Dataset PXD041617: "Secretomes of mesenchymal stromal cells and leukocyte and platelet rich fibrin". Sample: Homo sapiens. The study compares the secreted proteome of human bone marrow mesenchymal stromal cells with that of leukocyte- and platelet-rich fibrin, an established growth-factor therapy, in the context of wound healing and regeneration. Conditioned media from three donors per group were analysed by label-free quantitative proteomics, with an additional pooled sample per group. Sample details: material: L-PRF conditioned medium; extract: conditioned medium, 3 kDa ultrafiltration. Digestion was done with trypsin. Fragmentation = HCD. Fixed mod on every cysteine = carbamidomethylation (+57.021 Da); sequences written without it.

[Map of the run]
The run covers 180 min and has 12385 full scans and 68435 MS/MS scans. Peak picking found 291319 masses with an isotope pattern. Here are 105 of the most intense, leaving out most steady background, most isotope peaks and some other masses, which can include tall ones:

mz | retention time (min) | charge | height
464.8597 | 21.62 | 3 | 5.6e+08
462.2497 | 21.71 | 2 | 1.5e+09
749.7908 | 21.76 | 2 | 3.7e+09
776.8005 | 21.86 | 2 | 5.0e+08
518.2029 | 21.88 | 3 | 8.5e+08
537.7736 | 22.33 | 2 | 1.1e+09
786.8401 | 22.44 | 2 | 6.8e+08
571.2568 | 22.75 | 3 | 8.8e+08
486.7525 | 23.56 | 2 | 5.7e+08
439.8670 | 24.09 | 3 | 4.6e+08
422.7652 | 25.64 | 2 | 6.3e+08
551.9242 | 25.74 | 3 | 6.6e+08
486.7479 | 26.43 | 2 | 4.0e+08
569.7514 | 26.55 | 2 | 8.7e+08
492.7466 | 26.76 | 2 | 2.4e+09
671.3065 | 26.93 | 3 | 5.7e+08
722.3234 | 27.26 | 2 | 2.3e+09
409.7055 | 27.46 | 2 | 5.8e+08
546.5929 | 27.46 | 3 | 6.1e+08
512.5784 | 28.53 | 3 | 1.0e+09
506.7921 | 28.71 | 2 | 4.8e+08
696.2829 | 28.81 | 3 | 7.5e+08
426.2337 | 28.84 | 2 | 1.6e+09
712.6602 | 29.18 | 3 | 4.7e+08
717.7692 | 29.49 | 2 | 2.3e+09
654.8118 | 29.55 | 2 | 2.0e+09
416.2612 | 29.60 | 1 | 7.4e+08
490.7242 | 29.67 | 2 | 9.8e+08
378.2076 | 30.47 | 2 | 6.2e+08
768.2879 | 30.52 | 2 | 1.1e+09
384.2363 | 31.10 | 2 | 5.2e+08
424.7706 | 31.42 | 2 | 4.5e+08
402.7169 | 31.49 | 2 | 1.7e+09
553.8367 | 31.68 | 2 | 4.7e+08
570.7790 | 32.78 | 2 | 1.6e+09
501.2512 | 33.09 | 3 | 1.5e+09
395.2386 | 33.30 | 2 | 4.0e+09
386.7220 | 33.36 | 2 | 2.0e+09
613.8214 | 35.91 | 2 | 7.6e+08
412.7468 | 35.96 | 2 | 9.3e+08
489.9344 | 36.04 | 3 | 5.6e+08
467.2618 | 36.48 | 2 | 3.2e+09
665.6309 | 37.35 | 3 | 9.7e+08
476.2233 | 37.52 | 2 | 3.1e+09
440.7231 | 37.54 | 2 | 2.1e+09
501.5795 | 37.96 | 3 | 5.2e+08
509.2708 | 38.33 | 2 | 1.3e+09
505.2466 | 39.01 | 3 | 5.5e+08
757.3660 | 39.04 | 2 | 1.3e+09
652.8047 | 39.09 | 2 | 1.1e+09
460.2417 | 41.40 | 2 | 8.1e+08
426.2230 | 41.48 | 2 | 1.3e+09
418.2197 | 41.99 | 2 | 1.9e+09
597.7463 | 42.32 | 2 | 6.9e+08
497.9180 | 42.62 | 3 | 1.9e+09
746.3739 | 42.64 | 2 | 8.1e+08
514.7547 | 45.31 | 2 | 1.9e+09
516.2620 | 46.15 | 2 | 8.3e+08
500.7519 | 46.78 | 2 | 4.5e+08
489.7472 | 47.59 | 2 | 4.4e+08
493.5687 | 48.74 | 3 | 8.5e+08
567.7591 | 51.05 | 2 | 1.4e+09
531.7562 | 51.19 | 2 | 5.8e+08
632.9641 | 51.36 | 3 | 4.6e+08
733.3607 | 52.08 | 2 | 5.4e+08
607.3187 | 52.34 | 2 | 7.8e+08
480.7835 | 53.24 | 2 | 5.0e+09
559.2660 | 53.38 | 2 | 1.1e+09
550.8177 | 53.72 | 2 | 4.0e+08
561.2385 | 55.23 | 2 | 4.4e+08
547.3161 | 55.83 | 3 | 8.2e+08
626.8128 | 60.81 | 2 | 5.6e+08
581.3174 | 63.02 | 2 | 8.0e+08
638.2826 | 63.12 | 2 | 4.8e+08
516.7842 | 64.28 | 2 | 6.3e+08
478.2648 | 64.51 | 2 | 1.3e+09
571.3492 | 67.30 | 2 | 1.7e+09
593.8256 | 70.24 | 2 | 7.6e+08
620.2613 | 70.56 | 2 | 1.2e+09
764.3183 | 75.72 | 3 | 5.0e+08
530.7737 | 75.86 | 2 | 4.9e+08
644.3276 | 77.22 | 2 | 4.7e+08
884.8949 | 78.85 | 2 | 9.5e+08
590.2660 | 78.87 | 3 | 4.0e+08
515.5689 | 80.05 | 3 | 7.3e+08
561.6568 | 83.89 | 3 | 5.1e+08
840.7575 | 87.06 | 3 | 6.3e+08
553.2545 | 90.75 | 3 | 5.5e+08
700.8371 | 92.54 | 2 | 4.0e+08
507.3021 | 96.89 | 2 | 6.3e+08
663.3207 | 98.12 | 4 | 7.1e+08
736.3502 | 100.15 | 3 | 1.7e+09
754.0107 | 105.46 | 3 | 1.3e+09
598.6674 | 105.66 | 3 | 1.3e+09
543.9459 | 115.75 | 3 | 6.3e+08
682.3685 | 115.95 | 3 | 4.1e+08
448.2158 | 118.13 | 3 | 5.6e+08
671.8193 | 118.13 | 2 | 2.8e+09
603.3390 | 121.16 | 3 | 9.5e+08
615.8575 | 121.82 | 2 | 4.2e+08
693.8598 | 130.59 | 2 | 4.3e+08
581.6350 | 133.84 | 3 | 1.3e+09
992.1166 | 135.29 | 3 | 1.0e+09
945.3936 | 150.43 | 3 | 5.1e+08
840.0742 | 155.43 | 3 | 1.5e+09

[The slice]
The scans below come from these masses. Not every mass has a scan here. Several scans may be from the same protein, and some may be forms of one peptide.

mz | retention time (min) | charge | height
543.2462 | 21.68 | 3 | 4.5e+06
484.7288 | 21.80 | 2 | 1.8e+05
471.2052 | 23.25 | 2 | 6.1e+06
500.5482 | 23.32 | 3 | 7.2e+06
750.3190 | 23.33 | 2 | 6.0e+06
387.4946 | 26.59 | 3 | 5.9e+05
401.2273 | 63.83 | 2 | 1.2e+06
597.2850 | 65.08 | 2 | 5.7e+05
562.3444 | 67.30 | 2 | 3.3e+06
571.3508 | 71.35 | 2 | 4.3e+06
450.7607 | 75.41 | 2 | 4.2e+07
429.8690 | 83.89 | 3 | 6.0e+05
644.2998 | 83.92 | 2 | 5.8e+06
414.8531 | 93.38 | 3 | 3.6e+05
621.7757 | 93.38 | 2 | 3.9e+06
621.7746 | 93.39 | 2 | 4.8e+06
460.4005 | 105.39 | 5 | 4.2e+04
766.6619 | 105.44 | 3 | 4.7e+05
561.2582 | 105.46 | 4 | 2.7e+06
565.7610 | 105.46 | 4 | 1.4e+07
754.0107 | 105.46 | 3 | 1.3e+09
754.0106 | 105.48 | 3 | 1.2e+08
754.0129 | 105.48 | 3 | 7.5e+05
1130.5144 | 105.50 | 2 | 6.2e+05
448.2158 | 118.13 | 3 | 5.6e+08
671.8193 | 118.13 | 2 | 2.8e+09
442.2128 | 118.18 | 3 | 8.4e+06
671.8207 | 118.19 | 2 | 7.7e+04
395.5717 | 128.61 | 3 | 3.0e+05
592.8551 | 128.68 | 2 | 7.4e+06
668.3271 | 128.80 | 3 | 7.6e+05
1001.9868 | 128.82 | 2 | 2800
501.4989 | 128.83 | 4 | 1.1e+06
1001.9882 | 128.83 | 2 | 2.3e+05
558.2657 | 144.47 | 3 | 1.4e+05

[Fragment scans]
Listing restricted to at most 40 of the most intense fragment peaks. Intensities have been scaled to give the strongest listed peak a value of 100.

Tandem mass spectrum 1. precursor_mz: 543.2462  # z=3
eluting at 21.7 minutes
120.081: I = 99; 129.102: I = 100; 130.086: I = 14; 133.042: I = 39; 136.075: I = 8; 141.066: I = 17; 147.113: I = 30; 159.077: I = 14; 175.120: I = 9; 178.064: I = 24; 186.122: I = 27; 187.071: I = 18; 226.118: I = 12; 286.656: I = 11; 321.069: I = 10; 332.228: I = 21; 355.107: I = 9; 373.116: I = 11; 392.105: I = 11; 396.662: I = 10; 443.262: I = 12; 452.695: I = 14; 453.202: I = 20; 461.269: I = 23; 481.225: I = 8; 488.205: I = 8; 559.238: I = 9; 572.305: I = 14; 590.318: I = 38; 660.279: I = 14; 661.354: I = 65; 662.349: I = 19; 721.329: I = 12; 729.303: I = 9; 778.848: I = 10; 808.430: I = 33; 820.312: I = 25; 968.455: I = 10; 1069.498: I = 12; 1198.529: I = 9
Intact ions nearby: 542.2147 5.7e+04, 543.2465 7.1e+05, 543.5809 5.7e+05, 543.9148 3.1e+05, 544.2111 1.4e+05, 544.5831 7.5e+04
Assignments:
y_1	147.113
y_3	332.228
y_4	461.269
y_5	590.318
y_6	661.354
y_7	808.430
y_8	968.455
y_9	1069.498
y_10	1198.529
y_12++	721.329
y_12+++	481.225
y_13++	778.848
b_2	187.071
b_5	559.238
b_6	660.279
b_7	820.312
y_1-H2O	129.102
y_1-NH3	130.086
y_4-H2O	443.262
y_5-H2O	572.305
y_5-H2O++	286.656
a_2	159.077
int. GK	186.122
immonium F	120.081
immonium C(cam)	133.042
Candidates, best first:
1) ADDKETCFAEEGKK - 99%

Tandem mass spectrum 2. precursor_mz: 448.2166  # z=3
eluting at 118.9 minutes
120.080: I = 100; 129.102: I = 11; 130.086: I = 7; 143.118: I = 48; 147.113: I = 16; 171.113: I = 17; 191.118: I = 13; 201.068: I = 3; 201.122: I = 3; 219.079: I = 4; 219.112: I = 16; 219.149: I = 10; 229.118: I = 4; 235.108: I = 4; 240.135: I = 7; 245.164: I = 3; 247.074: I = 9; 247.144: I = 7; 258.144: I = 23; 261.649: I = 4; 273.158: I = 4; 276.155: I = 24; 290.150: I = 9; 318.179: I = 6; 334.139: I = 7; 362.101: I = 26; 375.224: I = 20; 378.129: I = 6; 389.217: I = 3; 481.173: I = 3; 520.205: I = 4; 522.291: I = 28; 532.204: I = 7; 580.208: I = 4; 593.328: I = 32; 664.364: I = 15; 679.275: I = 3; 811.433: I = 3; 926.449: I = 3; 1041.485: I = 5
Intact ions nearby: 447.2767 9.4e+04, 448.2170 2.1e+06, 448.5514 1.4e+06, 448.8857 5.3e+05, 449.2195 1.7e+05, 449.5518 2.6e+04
Assignments:
y_1	147.113
y_2	276.155
y_3	375.224
y_4	522.291
y_4++	261.649
y_5	593.328
y_6	664.364
y_7	811.433
y_9	1041.485
b_2	171.113
b_5	532.204
b_6	679.275
y_1-H2O	129.102
y_1-NH3	130.086
y_2-H2O	258.144
a_2	143.118
int. FA-CO	191.118
int. VE-CO	201.122
int. MD-CO	219.079
int. FA	219.112
int. FV-CO	219.149
int. VE	229.118
int. MD	247.074
int. FV	247.144
int. FAA	290.150
int. AFV	318.179
int. DFA	334.139
int. MDD	362.101
int. DDF	378.129
int. AAFV	389.217
immonium F	120.080
Candidates, best first:
1) AVMDDFAAFVEK - 99%

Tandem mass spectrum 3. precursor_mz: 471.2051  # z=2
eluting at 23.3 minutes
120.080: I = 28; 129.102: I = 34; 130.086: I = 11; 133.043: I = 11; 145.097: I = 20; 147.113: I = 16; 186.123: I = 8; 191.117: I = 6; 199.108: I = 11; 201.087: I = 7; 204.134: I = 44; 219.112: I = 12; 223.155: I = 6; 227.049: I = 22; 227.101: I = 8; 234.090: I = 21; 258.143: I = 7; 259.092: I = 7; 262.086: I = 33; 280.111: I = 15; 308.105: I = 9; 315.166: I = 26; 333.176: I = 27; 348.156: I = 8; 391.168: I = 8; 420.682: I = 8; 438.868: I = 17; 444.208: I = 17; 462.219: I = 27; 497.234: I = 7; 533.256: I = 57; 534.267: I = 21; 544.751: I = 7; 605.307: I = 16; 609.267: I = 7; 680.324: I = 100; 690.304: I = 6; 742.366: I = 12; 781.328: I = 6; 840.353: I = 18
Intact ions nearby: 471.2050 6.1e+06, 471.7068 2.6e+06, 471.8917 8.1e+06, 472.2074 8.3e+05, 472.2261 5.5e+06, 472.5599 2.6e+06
Assignments:
y_1	147.113
y_2	204.134
y_3	333.176
y_4	462.219
y_5	533.256
y_6	680.324
y_7	840.353
y_7++	420.682
b_2	262.086
y_1-H2O	129.102
y_1-NH3	130.086
y_2-H2O	186.123
y_3-H2O	315.166
y_4-H2O	444.208
a_2	234.090
int. FA-CO	191.117
int. AE	201.087
int. FA	219.112
int. EE	259.092
int. CF-CO	280.111
int. CF	308.105
int. FAE	348.156
immonium F	120.080
immonium C(cam)	133.043
Candidates, best first:
1) TCFAEEGK - 99%

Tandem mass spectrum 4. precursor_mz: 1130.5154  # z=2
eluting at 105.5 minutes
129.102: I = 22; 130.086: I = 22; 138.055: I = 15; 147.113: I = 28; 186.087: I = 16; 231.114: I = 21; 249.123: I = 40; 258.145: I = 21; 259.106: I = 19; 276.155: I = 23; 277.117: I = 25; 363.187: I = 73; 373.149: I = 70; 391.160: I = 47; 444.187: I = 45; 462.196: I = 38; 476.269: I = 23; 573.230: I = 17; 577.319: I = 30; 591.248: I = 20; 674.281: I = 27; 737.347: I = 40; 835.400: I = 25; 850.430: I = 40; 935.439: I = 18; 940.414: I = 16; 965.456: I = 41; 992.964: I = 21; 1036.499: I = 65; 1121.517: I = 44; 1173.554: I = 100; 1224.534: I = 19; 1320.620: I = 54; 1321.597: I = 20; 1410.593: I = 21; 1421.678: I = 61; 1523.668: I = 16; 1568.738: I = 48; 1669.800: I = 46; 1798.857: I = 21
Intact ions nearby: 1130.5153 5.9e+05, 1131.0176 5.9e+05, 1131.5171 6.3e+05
Assignments:
y_1	147.113
y_2	276.155
y_3	363.187
y_4	476.269
y_5	577.319
y_6	737.347
y_7	850.430
y_8	965.456
y_9	1036.499
y_10	1173.554
y_11	1320.620
y_12	1421.678
y_13	1568.738
y_14	1669.800
y_14++	835.400
y_16++	935.439
b_2	277.117
b_3	391.160
b_4	462.196
b_5	591.248
b_8	940.414
b_10	1224.534
b_12	1410.593
b_13	1523.668
y_1-H2O	129.102
y_1-NH3	130.086
y_2-H2O	258.145
b_2-H2O	259.106
b_3-H2O	373.149
b_4-H2O	444.187
b_5-H2O	573.230
b_6-H2O	674.281
a_2	249.123
precursor-H2O++	1121.517
int. NA	186.087
Candidates, best first:
1) EFNAETFTFHADICTLSEK - 99%

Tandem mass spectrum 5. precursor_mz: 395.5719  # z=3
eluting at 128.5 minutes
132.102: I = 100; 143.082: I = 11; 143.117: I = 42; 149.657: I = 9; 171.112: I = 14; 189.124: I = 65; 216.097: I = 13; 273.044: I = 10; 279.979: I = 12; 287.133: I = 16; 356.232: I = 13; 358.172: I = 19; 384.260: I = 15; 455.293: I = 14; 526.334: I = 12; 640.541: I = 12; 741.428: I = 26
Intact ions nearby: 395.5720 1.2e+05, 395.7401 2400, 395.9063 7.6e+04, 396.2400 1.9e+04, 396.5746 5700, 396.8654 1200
Assignments:
y_1	132.102
y_2	189.124
b_3	384.260
b_4	455.293
b_5	526.334
b_7	741.428
y_2-H2O	171.112
int. AA	143.082
int. SQ	216.097
int. ASQ	287.133
int. AASQ	358.172
Candidates, best first:
1) [+43.0058]-KLVAASQAALGL - 85%

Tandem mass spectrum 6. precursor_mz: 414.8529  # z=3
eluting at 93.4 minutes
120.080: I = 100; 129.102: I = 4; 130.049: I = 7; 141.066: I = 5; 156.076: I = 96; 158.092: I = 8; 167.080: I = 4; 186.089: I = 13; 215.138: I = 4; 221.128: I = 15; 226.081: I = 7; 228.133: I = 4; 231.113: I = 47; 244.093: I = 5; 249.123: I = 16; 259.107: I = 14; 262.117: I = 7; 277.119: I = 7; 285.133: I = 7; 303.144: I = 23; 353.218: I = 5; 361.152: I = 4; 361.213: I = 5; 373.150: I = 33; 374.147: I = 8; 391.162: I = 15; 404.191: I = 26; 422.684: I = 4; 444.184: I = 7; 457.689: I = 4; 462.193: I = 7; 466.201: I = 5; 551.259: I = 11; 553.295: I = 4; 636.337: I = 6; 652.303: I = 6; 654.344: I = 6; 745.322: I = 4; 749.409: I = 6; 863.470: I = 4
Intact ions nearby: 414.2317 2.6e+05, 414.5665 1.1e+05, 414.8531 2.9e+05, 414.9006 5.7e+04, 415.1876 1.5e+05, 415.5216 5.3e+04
Against scan 4, this peptide measures about 1017.48 Da lighter. Shared peaks include scan 4's b_2, b_3 and b_4. Moved by the same mass: that scan's y_10 to 156.076 (y_1 here), y_11 to 303.144 (y_2 here), y_12 to 404.191 (y_3 here), y_13 to 551.259 (y_4 here).
Assignments:
y_1	156.076
y_2	303.144
y_3	404.191
y_4	551.259
y_5	652.303
b_2	277.119
b_3	391.162
b_4	462.193
y_2-H2O	285.133
b_2-H2O	259.107
b_3-H2O	373.150
b_4-H2O	444.184
a_2	249.123
int. FN	262.117
immonium F	120.080
Candidates, best first:
1) EFNAETFTFH - 99%

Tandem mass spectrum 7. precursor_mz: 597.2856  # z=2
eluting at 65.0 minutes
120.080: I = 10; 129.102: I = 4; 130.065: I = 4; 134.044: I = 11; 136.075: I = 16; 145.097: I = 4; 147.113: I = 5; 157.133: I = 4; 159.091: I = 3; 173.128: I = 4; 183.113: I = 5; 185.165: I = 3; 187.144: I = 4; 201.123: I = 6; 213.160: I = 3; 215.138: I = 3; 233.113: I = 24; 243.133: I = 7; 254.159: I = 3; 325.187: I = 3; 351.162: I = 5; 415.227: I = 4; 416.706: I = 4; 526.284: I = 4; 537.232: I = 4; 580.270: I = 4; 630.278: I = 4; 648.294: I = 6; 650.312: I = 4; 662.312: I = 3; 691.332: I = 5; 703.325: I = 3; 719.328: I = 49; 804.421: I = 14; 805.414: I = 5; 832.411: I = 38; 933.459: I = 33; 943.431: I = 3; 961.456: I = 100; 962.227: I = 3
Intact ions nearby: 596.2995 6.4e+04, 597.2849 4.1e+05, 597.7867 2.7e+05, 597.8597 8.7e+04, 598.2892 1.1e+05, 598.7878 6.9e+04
Assignments:
y_1	134.044
y_2	233.113
b_2	254.159
b_5	648.294
b_6	719.328
b_7	832.411
b_7++	416.706
b_8	961.456
b_5-H2O	630.278
b_6-H2O++	351.162
a_6	691.332
a_7	804.421
a_8	933.459
int. LE-CO	215.138
int. LE	243.133
immonium F	120.080
Candidates, best first:
1) RPCFSALEVD - 99%

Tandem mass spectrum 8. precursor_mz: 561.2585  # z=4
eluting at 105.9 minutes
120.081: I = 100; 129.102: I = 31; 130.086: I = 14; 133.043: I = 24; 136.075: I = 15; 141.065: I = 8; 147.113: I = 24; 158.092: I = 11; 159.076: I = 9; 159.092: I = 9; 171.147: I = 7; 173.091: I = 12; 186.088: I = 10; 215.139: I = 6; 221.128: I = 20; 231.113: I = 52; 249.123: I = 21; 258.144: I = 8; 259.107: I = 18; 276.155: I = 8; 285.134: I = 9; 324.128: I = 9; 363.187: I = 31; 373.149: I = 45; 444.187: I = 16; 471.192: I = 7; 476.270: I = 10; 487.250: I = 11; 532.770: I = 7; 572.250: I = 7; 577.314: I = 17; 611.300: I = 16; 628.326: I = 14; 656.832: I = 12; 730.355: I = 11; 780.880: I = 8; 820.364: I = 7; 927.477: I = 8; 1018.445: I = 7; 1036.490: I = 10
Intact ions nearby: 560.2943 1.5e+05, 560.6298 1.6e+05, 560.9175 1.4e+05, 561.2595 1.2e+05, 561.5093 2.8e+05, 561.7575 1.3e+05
Relative to scan 4, the neutral mass is about 18.01 Da lighter. Recurring here: that scan's y_1, y_2, y_3, y_4, y_5 and y_9. Moved by the same mass: scan 4's b_2 to 259.107, b_3 to 373.149, b_4 to 444.187.
Assignments:
y_1	147.113
y_2	276.155
y_3	363.187
y_4	476.270
y_5	577.314
y_9	1036.490
b_2	259.107
b_3	373.149
b_4	444.187
y_1-H2O	129.102
y_1-NH3	130.086
y_2-H2O	258.144
y_3-H2O++	173.091
a_2	231.113
int. NA-CO	158.092
int. NA	186.088
int. TL	215.139
int. TF-CO	221.128
int. TF	249.123
int. FH	285.134
int. HAD	324.128
immonium F	120.081
immonium C(cam)	133.043
Candidates, best first:
1) [-18.0106]-EFNAETFTFHADICTLSEK - 70%

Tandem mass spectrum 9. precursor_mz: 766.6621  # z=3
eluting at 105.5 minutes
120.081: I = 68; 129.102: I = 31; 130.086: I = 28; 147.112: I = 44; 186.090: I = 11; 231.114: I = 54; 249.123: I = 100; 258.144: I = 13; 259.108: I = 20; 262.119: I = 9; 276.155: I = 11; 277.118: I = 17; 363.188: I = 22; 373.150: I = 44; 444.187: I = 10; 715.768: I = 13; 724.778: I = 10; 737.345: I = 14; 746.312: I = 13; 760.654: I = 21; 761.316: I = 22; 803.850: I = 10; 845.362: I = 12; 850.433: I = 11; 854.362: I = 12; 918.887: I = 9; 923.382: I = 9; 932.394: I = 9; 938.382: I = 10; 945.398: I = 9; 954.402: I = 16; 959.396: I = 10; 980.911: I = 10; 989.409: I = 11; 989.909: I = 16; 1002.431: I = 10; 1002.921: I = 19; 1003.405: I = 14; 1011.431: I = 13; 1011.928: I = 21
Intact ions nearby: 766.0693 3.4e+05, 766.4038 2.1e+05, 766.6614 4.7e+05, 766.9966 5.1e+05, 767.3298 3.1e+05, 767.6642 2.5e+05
Against scan 4, the neutral mass is about 37.95 Da heavier. The peaks in common include scan 4's b_2, y_1, y_2, y_3, y_6 and y_7. Moved by the same mass, divided by the ion's charge: that scan's y_8 to 1003.405, y_14++ to 854.362, y_16++ to 954.402.
Assignments:
y_1	147.112
y_2	276.155
y_3	363.188
y_6	737.345
y_7	850.433
y_8	1003.405
y_13++	803.850
y_14++	854.362
y_15++	918.887
y_16++	954.402
y_17++	1011.431
b_2	277.118
b_12++	724.778
b_17++	1011.928
y_1-H2O	129.102
y_1-NH3	130.086
y_2-H2O	258.144
y_14-H2O++	845.362
y_16-H2O++	945.398
y_17-H2O++	1002.431
b_2-H2O	259.108
b_3-H2O	373.150
b_4-H2O	444.187
b_8-NH3	923.382
b_12-H2O++	715.768
b_16-H2O++	959.396
b_17-H2O++	1002.921
a_2	249.123
precursor-H2O+++	760.654
int. FN	262.119
immonium F	120.081
Candidates, best first:
1) EFNAETFTFHADICTLSEK plus a calcium ion in place of two protons (+37.947 Da), site not determined - 90%

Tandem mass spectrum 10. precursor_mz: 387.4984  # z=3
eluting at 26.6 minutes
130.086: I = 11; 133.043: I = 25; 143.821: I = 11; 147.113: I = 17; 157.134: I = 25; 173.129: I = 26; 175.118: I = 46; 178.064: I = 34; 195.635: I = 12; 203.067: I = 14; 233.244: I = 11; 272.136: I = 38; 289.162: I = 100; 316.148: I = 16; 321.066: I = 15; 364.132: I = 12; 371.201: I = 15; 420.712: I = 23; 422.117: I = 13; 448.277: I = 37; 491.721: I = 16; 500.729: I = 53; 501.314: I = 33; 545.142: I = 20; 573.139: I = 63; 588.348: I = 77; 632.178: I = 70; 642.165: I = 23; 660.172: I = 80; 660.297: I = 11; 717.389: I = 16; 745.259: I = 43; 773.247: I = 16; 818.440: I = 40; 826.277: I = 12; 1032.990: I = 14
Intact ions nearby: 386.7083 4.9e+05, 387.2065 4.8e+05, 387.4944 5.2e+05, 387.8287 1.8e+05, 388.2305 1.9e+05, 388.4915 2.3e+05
Assignments:
y_1	175.118
y_2	289.162
y_4	501.314
y_5	588.348
y_7++	420.712
y_8++	500.729
b_2	321.066
b_3	422.117
b_4	573.139
b_5	660.172
b_6	773.247
y_2-NH3	272.136
y_3-NH3	371.201
y_8-H2O++	491.721
b_5-H2O	642.165
a_1	133.043
a_4	545.142
a_5	632.178
a_6	745.259
Candidates, best first:
1) CCTESLVNR, carrying a sodium ion in place of a proton (+21.982 Da) at an undetermined site - 90%

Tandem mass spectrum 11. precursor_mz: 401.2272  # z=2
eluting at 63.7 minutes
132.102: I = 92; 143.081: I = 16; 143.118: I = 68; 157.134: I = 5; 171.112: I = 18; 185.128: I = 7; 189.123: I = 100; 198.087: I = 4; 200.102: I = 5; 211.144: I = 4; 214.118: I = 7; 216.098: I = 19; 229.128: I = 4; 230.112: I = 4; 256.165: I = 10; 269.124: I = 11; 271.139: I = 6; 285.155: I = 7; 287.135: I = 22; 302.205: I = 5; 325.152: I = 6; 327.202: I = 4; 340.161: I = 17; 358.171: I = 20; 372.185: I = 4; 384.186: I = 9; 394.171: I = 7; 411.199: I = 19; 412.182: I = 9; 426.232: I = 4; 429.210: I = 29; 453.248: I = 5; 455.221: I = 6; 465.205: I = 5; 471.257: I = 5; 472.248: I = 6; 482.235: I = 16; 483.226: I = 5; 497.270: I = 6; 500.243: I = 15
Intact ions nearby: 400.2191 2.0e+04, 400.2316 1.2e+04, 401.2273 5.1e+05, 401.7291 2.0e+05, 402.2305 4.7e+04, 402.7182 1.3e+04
Against scan 5, the neutral mass is about 383.25 Da lighter. The peaks in common include scan 5's y_1 and y_2. Shifted by that mass: that scan's b_5 to 143.081 (b_2 here), b_7 to 358.171 (b_4 here).
Assignments:
y_1	132.102
y_2	189.123
y_3	302.205
b_2	143.081
b_3	230.112
b_4	358.171
b_5	429.210
b_6	500.243
y_2-H2O	171.112
b_4-H2O	340.161
b_5-H2O	411.199
b_5-NH3	412.182
b_6-H2O	482.235
b_6-NH3	483.226
a_6	472.248
int. AL-CO	157.134
int. AL	185.128
int. SQ-H2O	198.087
int. QA	200.102
int. SQ	216.098
int. AAL	256.165
int. ASQ-H2O	269.124
int. QAA	271.139
int. ASQ	287.135
Candidates, best first:
1) AASQAALGL - 99%

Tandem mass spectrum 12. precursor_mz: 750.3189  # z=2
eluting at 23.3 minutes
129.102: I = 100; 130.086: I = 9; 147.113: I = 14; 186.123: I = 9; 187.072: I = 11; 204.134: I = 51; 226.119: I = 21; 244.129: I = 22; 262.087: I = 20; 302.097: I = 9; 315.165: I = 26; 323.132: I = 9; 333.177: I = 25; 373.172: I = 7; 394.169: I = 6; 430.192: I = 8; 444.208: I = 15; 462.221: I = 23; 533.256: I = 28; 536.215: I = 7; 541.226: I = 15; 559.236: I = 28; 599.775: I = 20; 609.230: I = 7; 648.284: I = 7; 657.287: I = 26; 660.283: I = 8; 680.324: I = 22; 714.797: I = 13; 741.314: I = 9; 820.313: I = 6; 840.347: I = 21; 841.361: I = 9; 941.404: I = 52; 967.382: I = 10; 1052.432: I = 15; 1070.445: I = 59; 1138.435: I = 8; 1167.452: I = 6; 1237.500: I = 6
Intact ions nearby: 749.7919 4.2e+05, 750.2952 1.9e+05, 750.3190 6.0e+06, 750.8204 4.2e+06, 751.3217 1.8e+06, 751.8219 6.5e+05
Compared with scan 1, the neutral mass is about 128.09 Da lighter. Shared peaks include scan 1's b_2, b_5, b_6, b_7 and y_1. Moved by the same mass: scan 1's y_3 to 204.134 (y_2 here), y_4 to 333.177 (y_3 here), y_5 to 462.221 (y_4 here), y_6 to 533.256 (y_5 here), y_7 to 680.324 (y_6 here).
Assignments:
y_1	147.113
y_2	204.134
y_3	333.177
y_4	462.221
y_5	533.256
y_6	680.324
y_8	941.404
y_9	1070.445
y_10++	599.775
y_11++	657.287
y_12++	714.797
b_2	187.072
b_3	302.097
b_4	430.192
b_5	559.236
b_6	660.283
b_7	820.313
b_8	967.382
b_10	1167.452
y_1-H2O	129.102
y_1-NH3	130.086
y_2-H2O	186.123
y_3-H2O	315.165
y_4-H2O	444.208
y_9-H2O	1052.432
y_11-H2O++	648.284
b_5-H2O	541.226
precursor-H2O++	741.314
int. DK	244.129
int. TC	262.087
int. DKE	373.172
Candidates, best first:
1) ADDKETCFAEEGK - 99%

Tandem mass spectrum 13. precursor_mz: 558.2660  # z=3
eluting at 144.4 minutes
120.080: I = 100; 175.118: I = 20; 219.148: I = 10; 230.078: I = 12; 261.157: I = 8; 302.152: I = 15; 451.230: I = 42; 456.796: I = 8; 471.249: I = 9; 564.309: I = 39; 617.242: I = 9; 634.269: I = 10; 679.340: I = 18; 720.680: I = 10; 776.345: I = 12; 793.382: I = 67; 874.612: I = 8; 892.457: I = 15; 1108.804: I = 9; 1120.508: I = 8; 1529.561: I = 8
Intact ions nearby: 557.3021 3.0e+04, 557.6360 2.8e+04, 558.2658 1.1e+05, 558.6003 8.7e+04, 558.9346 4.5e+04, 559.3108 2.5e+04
Assignments: nothing assigned
Candidates, best first: unidentified

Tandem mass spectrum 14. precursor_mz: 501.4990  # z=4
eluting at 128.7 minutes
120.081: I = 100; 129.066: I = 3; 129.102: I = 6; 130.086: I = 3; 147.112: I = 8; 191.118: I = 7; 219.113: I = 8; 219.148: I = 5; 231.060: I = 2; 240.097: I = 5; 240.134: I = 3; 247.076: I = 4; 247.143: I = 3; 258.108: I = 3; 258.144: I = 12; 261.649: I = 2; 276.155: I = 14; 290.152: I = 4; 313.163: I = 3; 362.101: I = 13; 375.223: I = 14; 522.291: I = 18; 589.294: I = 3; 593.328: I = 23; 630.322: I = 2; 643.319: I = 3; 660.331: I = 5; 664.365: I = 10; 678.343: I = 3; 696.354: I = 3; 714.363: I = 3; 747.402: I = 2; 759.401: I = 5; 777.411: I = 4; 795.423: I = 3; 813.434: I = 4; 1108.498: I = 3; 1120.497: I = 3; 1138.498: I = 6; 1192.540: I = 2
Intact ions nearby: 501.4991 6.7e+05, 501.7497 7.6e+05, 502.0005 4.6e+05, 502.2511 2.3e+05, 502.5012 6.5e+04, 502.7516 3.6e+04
Compared with scan 2, this peptide measures about 660.34 Da heavier. Shared peaks include scan 2's y_1, y_2, y_3, y_4, y_4++, y_5 and y_6. Moved by the same mass: that scan's b_5 to 1192.540 (b_9 here).
Assignments:
y_1	147.112
y_2	276.155
y_3	375.223
y_4	522.291
y_4++	261.649
y_5	593.328
y_6	664.365
b_2	258.108
b_9	1192.540
y_1-H2O	129.102
y_1-NH3	130.086
y_2-H2O	258.144
b_2-H2O	240.097
b_5-H2O	714.363
b_6-H2O	813.434
int. FA-CO	191.118
int. FA	219.113
int. FV-CO	219.148
int. DD	231.060
int. MD	247.076
int. FV	247.143
int. FAA	290.152
int. MDD	362.101
immonium F	120.081
Candidates, best first:
1) EQLK[+162.0528]AVMDDFAAFVEK - 90%

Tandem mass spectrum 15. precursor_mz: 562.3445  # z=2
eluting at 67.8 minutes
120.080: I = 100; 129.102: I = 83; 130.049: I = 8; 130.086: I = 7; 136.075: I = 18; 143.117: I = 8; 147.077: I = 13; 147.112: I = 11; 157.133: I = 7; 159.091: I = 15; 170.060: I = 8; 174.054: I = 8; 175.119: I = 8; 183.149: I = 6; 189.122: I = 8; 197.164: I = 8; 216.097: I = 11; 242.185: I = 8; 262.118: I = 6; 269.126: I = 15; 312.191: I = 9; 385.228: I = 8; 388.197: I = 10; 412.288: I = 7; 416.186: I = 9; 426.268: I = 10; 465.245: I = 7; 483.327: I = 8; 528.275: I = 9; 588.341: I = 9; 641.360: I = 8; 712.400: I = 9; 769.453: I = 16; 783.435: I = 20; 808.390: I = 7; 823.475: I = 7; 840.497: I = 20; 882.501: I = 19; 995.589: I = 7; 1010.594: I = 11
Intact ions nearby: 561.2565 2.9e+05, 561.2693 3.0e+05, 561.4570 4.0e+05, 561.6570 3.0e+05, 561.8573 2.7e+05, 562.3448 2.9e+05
Assignments: nothing assigned
Candidates, best first: unknown

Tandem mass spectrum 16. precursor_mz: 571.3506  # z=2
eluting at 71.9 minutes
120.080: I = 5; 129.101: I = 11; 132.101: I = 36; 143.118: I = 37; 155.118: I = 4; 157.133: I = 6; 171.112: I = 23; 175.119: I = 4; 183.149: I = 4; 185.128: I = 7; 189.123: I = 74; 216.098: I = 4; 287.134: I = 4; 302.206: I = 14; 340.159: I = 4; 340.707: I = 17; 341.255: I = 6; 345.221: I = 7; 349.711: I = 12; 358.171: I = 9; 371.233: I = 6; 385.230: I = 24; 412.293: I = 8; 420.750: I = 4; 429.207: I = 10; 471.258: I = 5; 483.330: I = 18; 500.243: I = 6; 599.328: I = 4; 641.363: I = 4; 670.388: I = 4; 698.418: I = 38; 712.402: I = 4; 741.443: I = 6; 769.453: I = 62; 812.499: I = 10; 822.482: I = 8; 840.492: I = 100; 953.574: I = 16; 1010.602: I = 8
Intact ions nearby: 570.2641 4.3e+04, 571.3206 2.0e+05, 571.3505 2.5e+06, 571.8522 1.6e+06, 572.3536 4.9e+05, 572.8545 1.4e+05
Relative to scan 5, this peptide measures about 43.01 Da lighter. The peaks in common include scan 5's y_1 and y_2. Shifted by that mass: scan 5's b_3 to 341.255, b_4 to 412.293, b_5 to 483.330, b_7 to 698.418.
Assignments:
y_1	132.101
y_2	189.123
y_3	302.206
b_3	341.255
b_4	412.293
b_5	483.330
b_7	698.418
b_7++	349.711
b_8	769.453
b_8++	385.230
b_9	840.492
b_9++	420.750
b_10	953.574
b_11	1010.602
y_2-H2O	171.112
y_7-H2O	641.363
y_8-H2O	712.402
b_7-H2O++	340.707
b_9-H2O	822.482
a_9	812.499
int. AL-CO	157.133
int. AL	185.128
int. SQ	216.098
int. ASQ	287.134
int. AASQ	358.171
Candidates, best first:
1) KLVAASQAALGL - 99%

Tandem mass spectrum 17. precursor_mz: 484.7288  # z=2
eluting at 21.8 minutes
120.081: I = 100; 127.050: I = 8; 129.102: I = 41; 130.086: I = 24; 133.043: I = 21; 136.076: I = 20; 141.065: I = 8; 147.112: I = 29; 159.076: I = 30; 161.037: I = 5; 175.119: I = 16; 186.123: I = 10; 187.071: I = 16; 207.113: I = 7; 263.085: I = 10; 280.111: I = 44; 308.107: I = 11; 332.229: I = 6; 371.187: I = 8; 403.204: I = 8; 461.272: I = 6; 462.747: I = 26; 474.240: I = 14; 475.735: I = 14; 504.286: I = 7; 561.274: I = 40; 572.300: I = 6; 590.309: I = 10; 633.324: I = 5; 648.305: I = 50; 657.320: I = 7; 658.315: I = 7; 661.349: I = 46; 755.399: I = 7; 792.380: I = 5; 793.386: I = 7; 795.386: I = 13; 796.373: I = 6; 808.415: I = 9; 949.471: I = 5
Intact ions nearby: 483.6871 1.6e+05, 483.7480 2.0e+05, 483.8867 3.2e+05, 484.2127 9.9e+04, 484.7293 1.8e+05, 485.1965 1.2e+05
Relative to scan 1, this peptide measures about 659.27 Da lighter. Recurring here: scan 1's y_1, y_3, y_4, y_5, y_6 and y_7.
Assignments:
y_1	147.112
y_3	332.229
y_4	461.272
y_5	590.309
y_6	661.349
y_7	808.415
b_2	308.107
y_1-H2O	129.102
y_1-NH3	130.086
y_5-H2O	572.300
a_1	133.043
a_2	280.111
int. EG-CO	159.076
int. GK	186.123
int. EG	187.071
immonium F	120.081
Candidates, best first:
1) CFAEEGKK - 99%

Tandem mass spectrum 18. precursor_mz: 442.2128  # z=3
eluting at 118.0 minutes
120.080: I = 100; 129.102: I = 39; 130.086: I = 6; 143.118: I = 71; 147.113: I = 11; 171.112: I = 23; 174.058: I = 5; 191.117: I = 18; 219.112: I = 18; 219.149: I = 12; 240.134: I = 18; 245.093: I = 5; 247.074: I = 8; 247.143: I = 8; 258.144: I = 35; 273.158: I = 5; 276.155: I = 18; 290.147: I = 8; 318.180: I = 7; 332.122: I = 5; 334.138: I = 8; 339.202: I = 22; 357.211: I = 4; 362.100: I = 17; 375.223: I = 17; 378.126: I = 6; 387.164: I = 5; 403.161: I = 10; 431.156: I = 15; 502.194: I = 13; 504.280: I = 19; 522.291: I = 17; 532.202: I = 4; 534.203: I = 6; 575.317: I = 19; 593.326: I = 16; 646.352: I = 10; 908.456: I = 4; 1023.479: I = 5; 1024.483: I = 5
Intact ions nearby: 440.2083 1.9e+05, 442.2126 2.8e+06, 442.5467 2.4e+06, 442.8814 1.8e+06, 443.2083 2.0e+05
Assignments: nothing assigned
Candidates, best first: unknown

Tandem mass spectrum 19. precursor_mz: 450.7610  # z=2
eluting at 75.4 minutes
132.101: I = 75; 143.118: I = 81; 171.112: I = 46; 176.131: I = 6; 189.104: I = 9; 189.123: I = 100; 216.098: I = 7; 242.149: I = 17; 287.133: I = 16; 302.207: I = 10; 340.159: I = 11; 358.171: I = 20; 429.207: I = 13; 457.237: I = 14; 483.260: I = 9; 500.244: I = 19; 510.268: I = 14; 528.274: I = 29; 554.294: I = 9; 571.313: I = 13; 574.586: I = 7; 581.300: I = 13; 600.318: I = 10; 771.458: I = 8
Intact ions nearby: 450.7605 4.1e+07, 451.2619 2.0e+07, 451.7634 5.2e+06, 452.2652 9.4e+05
Compared with scan 11, the neutral mass is about 99.07 Da heavier. Recurring here: scan 11's y_1, y_2 and y_3. Moved by the same mass: scan 11's b_2 to 242.149 (b_3 here), b_4 to 457.237 (b_5 here), b_5 to 528.274 (b_6 here).
Assignments:
y_1	132.101
y_2	189.123
y_3	302.207
b_2	171.112
b_3	242.149
b_5	457.237
b_6	528.274
b_6-H2O	510.268
b_7-H2O	581.300
a_2	143.118
int. SQ	216.098
int. ASQ	287.133
int. AASQ	358.171
Candidates, best first:
1) VAASQAALGL - 99%

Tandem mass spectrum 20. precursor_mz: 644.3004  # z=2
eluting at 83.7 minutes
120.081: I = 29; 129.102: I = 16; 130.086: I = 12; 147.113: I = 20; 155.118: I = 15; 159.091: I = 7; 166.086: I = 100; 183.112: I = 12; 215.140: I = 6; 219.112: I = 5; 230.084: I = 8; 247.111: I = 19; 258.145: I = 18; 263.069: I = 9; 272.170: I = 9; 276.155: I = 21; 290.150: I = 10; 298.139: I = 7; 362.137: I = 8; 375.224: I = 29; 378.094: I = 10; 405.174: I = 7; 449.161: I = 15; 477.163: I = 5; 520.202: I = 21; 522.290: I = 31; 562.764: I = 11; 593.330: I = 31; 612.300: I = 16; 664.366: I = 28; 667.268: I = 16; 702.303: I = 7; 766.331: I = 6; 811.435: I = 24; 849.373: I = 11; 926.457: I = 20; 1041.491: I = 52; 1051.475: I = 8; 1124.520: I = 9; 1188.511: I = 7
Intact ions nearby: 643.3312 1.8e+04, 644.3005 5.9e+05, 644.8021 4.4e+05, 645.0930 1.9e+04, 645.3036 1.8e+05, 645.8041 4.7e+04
Compared with scan 2, the neutral mass is about 55.04 Da lighter. The peaks in common include scan 2's y_1, y_2, y_3, y_4, y_5, y_6, y_7 and y_9. Moved by the same mass: that scan's b_5 to 477.163 (b_4 here).
Assignments:
y_1	147.113
y_2	276.155
y_3	375.224
y_4	522.290
y_5	593.330
y_6	664.366
y_7	811.435
y_8	926.457
y_9	1041.491
y_10	1188.511
b_2	247.111
b_3	362.137
b_4	477.163
y_1-H2O	129.102
y_1-NH3	130.086
y_2-H2O	258.145
y_10-CH4SO	1124.520
b_2-CH4SO	183.112
b_3-CH4SO	298.139
b_8-CH4SO	849.373
a_2	219.112
precursor-CH4SO++	612.300
int. M[+15.9949]D	263.069
int. FAA	290.150
int. M[+15.9949]DD	378.094
int. DFAA	405.174
immonium F	120.081
Candidates, best first:
1) VM[+15.9949]DDFAAFVEK - 99%

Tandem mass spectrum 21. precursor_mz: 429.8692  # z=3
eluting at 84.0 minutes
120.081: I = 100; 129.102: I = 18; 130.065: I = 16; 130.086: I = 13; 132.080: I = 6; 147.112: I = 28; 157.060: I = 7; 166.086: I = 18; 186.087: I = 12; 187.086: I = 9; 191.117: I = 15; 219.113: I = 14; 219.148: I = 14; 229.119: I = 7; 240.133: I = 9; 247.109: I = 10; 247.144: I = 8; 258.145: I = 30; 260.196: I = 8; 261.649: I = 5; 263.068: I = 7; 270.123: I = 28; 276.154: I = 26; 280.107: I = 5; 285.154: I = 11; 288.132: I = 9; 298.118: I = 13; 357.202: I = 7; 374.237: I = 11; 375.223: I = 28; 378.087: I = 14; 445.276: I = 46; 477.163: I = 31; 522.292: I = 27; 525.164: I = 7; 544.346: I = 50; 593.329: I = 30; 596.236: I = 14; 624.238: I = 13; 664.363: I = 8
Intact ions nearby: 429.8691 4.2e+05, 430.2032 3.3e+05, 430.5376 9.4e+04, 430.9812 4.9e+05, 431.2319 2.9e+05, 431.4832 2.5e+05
The same neutral mass as scan 20, in a different charge state and at about the same time. Shared peaks include scan 20's b_2, b_4, y_1, y_2, y_3, y_4, y_5 and y_6.
Assignments:
y_1	147.112
y_2	276.154
y_3	375.223
y_4	522.292
y_4++	261.649
y_5	593.329
y_6	664.363
b_2	247.109
b_4	477.163
b_5	624.238
y_1-H2O	129.102
y_1-NH3	130.086
y_2-H2O	258.145
a_2	219.113
a_5	596.236
int. FV-CO	219.148
int. VE	229.119
int. FV	247.144
int. M[+15.9949]D	263.068
int. M[+15.9949]DDF	525.164
immonium F	120.081
Candidates, best first:
1) VM[+15.9949]DDFAAFVEK - 99%

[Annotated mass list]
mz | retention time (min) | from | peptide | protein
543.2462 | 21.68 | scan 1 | ADDKETCFAEEGKK | ALB
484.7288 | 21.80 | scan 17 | CFAEEGKK | ALB
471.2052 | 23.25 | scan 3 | TCFAEEGK | ALB
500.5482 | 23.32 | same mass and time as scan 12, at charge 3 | ADDKETCFAEEGK | ALB
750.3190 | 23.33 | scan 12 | ADDKETCFAEEGK | ALB
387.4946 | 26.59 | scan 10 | CCTESLVNR and a sodium ion in place of a proton (+21.982 Da), position not fixed by the fragments | ALB
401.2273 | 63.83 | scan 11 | AASQAALGL | ALB
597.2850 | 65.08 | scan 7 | RPCFSALEVD | ALB
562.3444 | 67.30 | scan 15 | unassigned | -
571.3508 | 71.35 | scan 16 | KLVAASQAALGL | ALB
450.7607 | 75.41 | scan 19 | VAASQAALGL | ALB
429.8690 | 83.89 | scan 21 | VM[+15.9949]DDFAAFVEK | ALB
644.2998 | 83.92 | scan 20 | VM[+15.9949]DDFAAFVEK | ALB
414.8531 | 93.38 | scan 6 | EFNAETFTFH | ALB
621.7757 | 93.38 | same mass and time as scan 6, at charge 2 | EFNAETFTFH | ALB
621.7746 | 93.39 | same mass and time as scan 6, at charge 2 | EFNAETFTFH | ALB
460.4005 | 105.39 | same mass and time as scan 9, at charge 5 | EFNAETFTFHADICTLSEK and a calcium ion in place of two protons (+37.947 Da), position not fixed by the fragments | ALB
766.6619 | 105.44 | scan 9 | EFNAETFTFHADICTLSEK plus a calcium ion in place of two protons (+37.947 Da), site not determined | ALB
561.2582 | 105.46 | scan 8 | [-18.0106]-EFNAETFTFHADICTLSEK (uncertain) | ALB, if the peptide is right
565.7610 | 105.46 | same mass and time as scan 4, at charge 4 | EFNAETFTFHADICTLSEK | ALB
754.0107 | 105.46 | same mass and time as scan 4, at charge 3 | EFNAETFTFHADICTLSEK | ALB
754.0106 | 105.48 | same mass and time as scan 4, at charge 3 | EFNAETFTFHADICTLSEK | ALB
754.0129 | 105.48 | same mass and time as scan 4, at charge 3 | EFNAETFTFHADICTLSEK | ALB
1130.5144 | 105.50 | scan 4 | EFNAETFTFHADICTLSEK | ALB
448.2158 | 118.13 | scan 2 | AVMDDFAAFVEK | ALB
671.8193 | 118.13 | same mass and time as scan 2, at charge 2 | AVMDDFAAFVEK | ALB
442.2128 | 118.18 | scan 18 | unassigned | -
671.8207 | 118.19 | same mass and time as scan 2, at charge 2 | AVMDDFAAFVEK | ALB
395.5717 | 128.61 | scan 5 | [+43.0058]-KLVAASQAALGL | ALB
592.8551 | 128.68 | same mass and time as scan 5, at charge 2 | [+43.0058]-KLVAASQAALGL | ALB
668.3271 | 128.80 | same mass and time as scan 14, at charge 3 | EQLK[+162.0528]AVMDDFAAFVEK | ALB
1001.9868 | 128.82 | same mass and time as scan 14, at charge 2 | EQLK[+162.0528]AVMDDFAAFVEK | ALB
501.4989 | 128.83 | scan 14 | EQLK[+162.0528]AVMDDFAAFVEK | ALB
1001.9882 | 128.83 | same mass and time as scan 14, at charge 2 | EQLK[+162.0528]AVMDDFAAFVEK | ALB
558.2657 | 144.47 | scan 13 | unassigned | -

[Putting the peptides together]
- Scans 1, 2, 3, 4, 5, 6, 7, 9, 10, 11, 12, 14, 16, 17, 19, 20 and 21: 14 peptides of Albumin (ALB, P02768). These scans cover residues 500-518, 525-543, 566-581 and 585-609 of its 609 residues. Scan 8 may belong here too.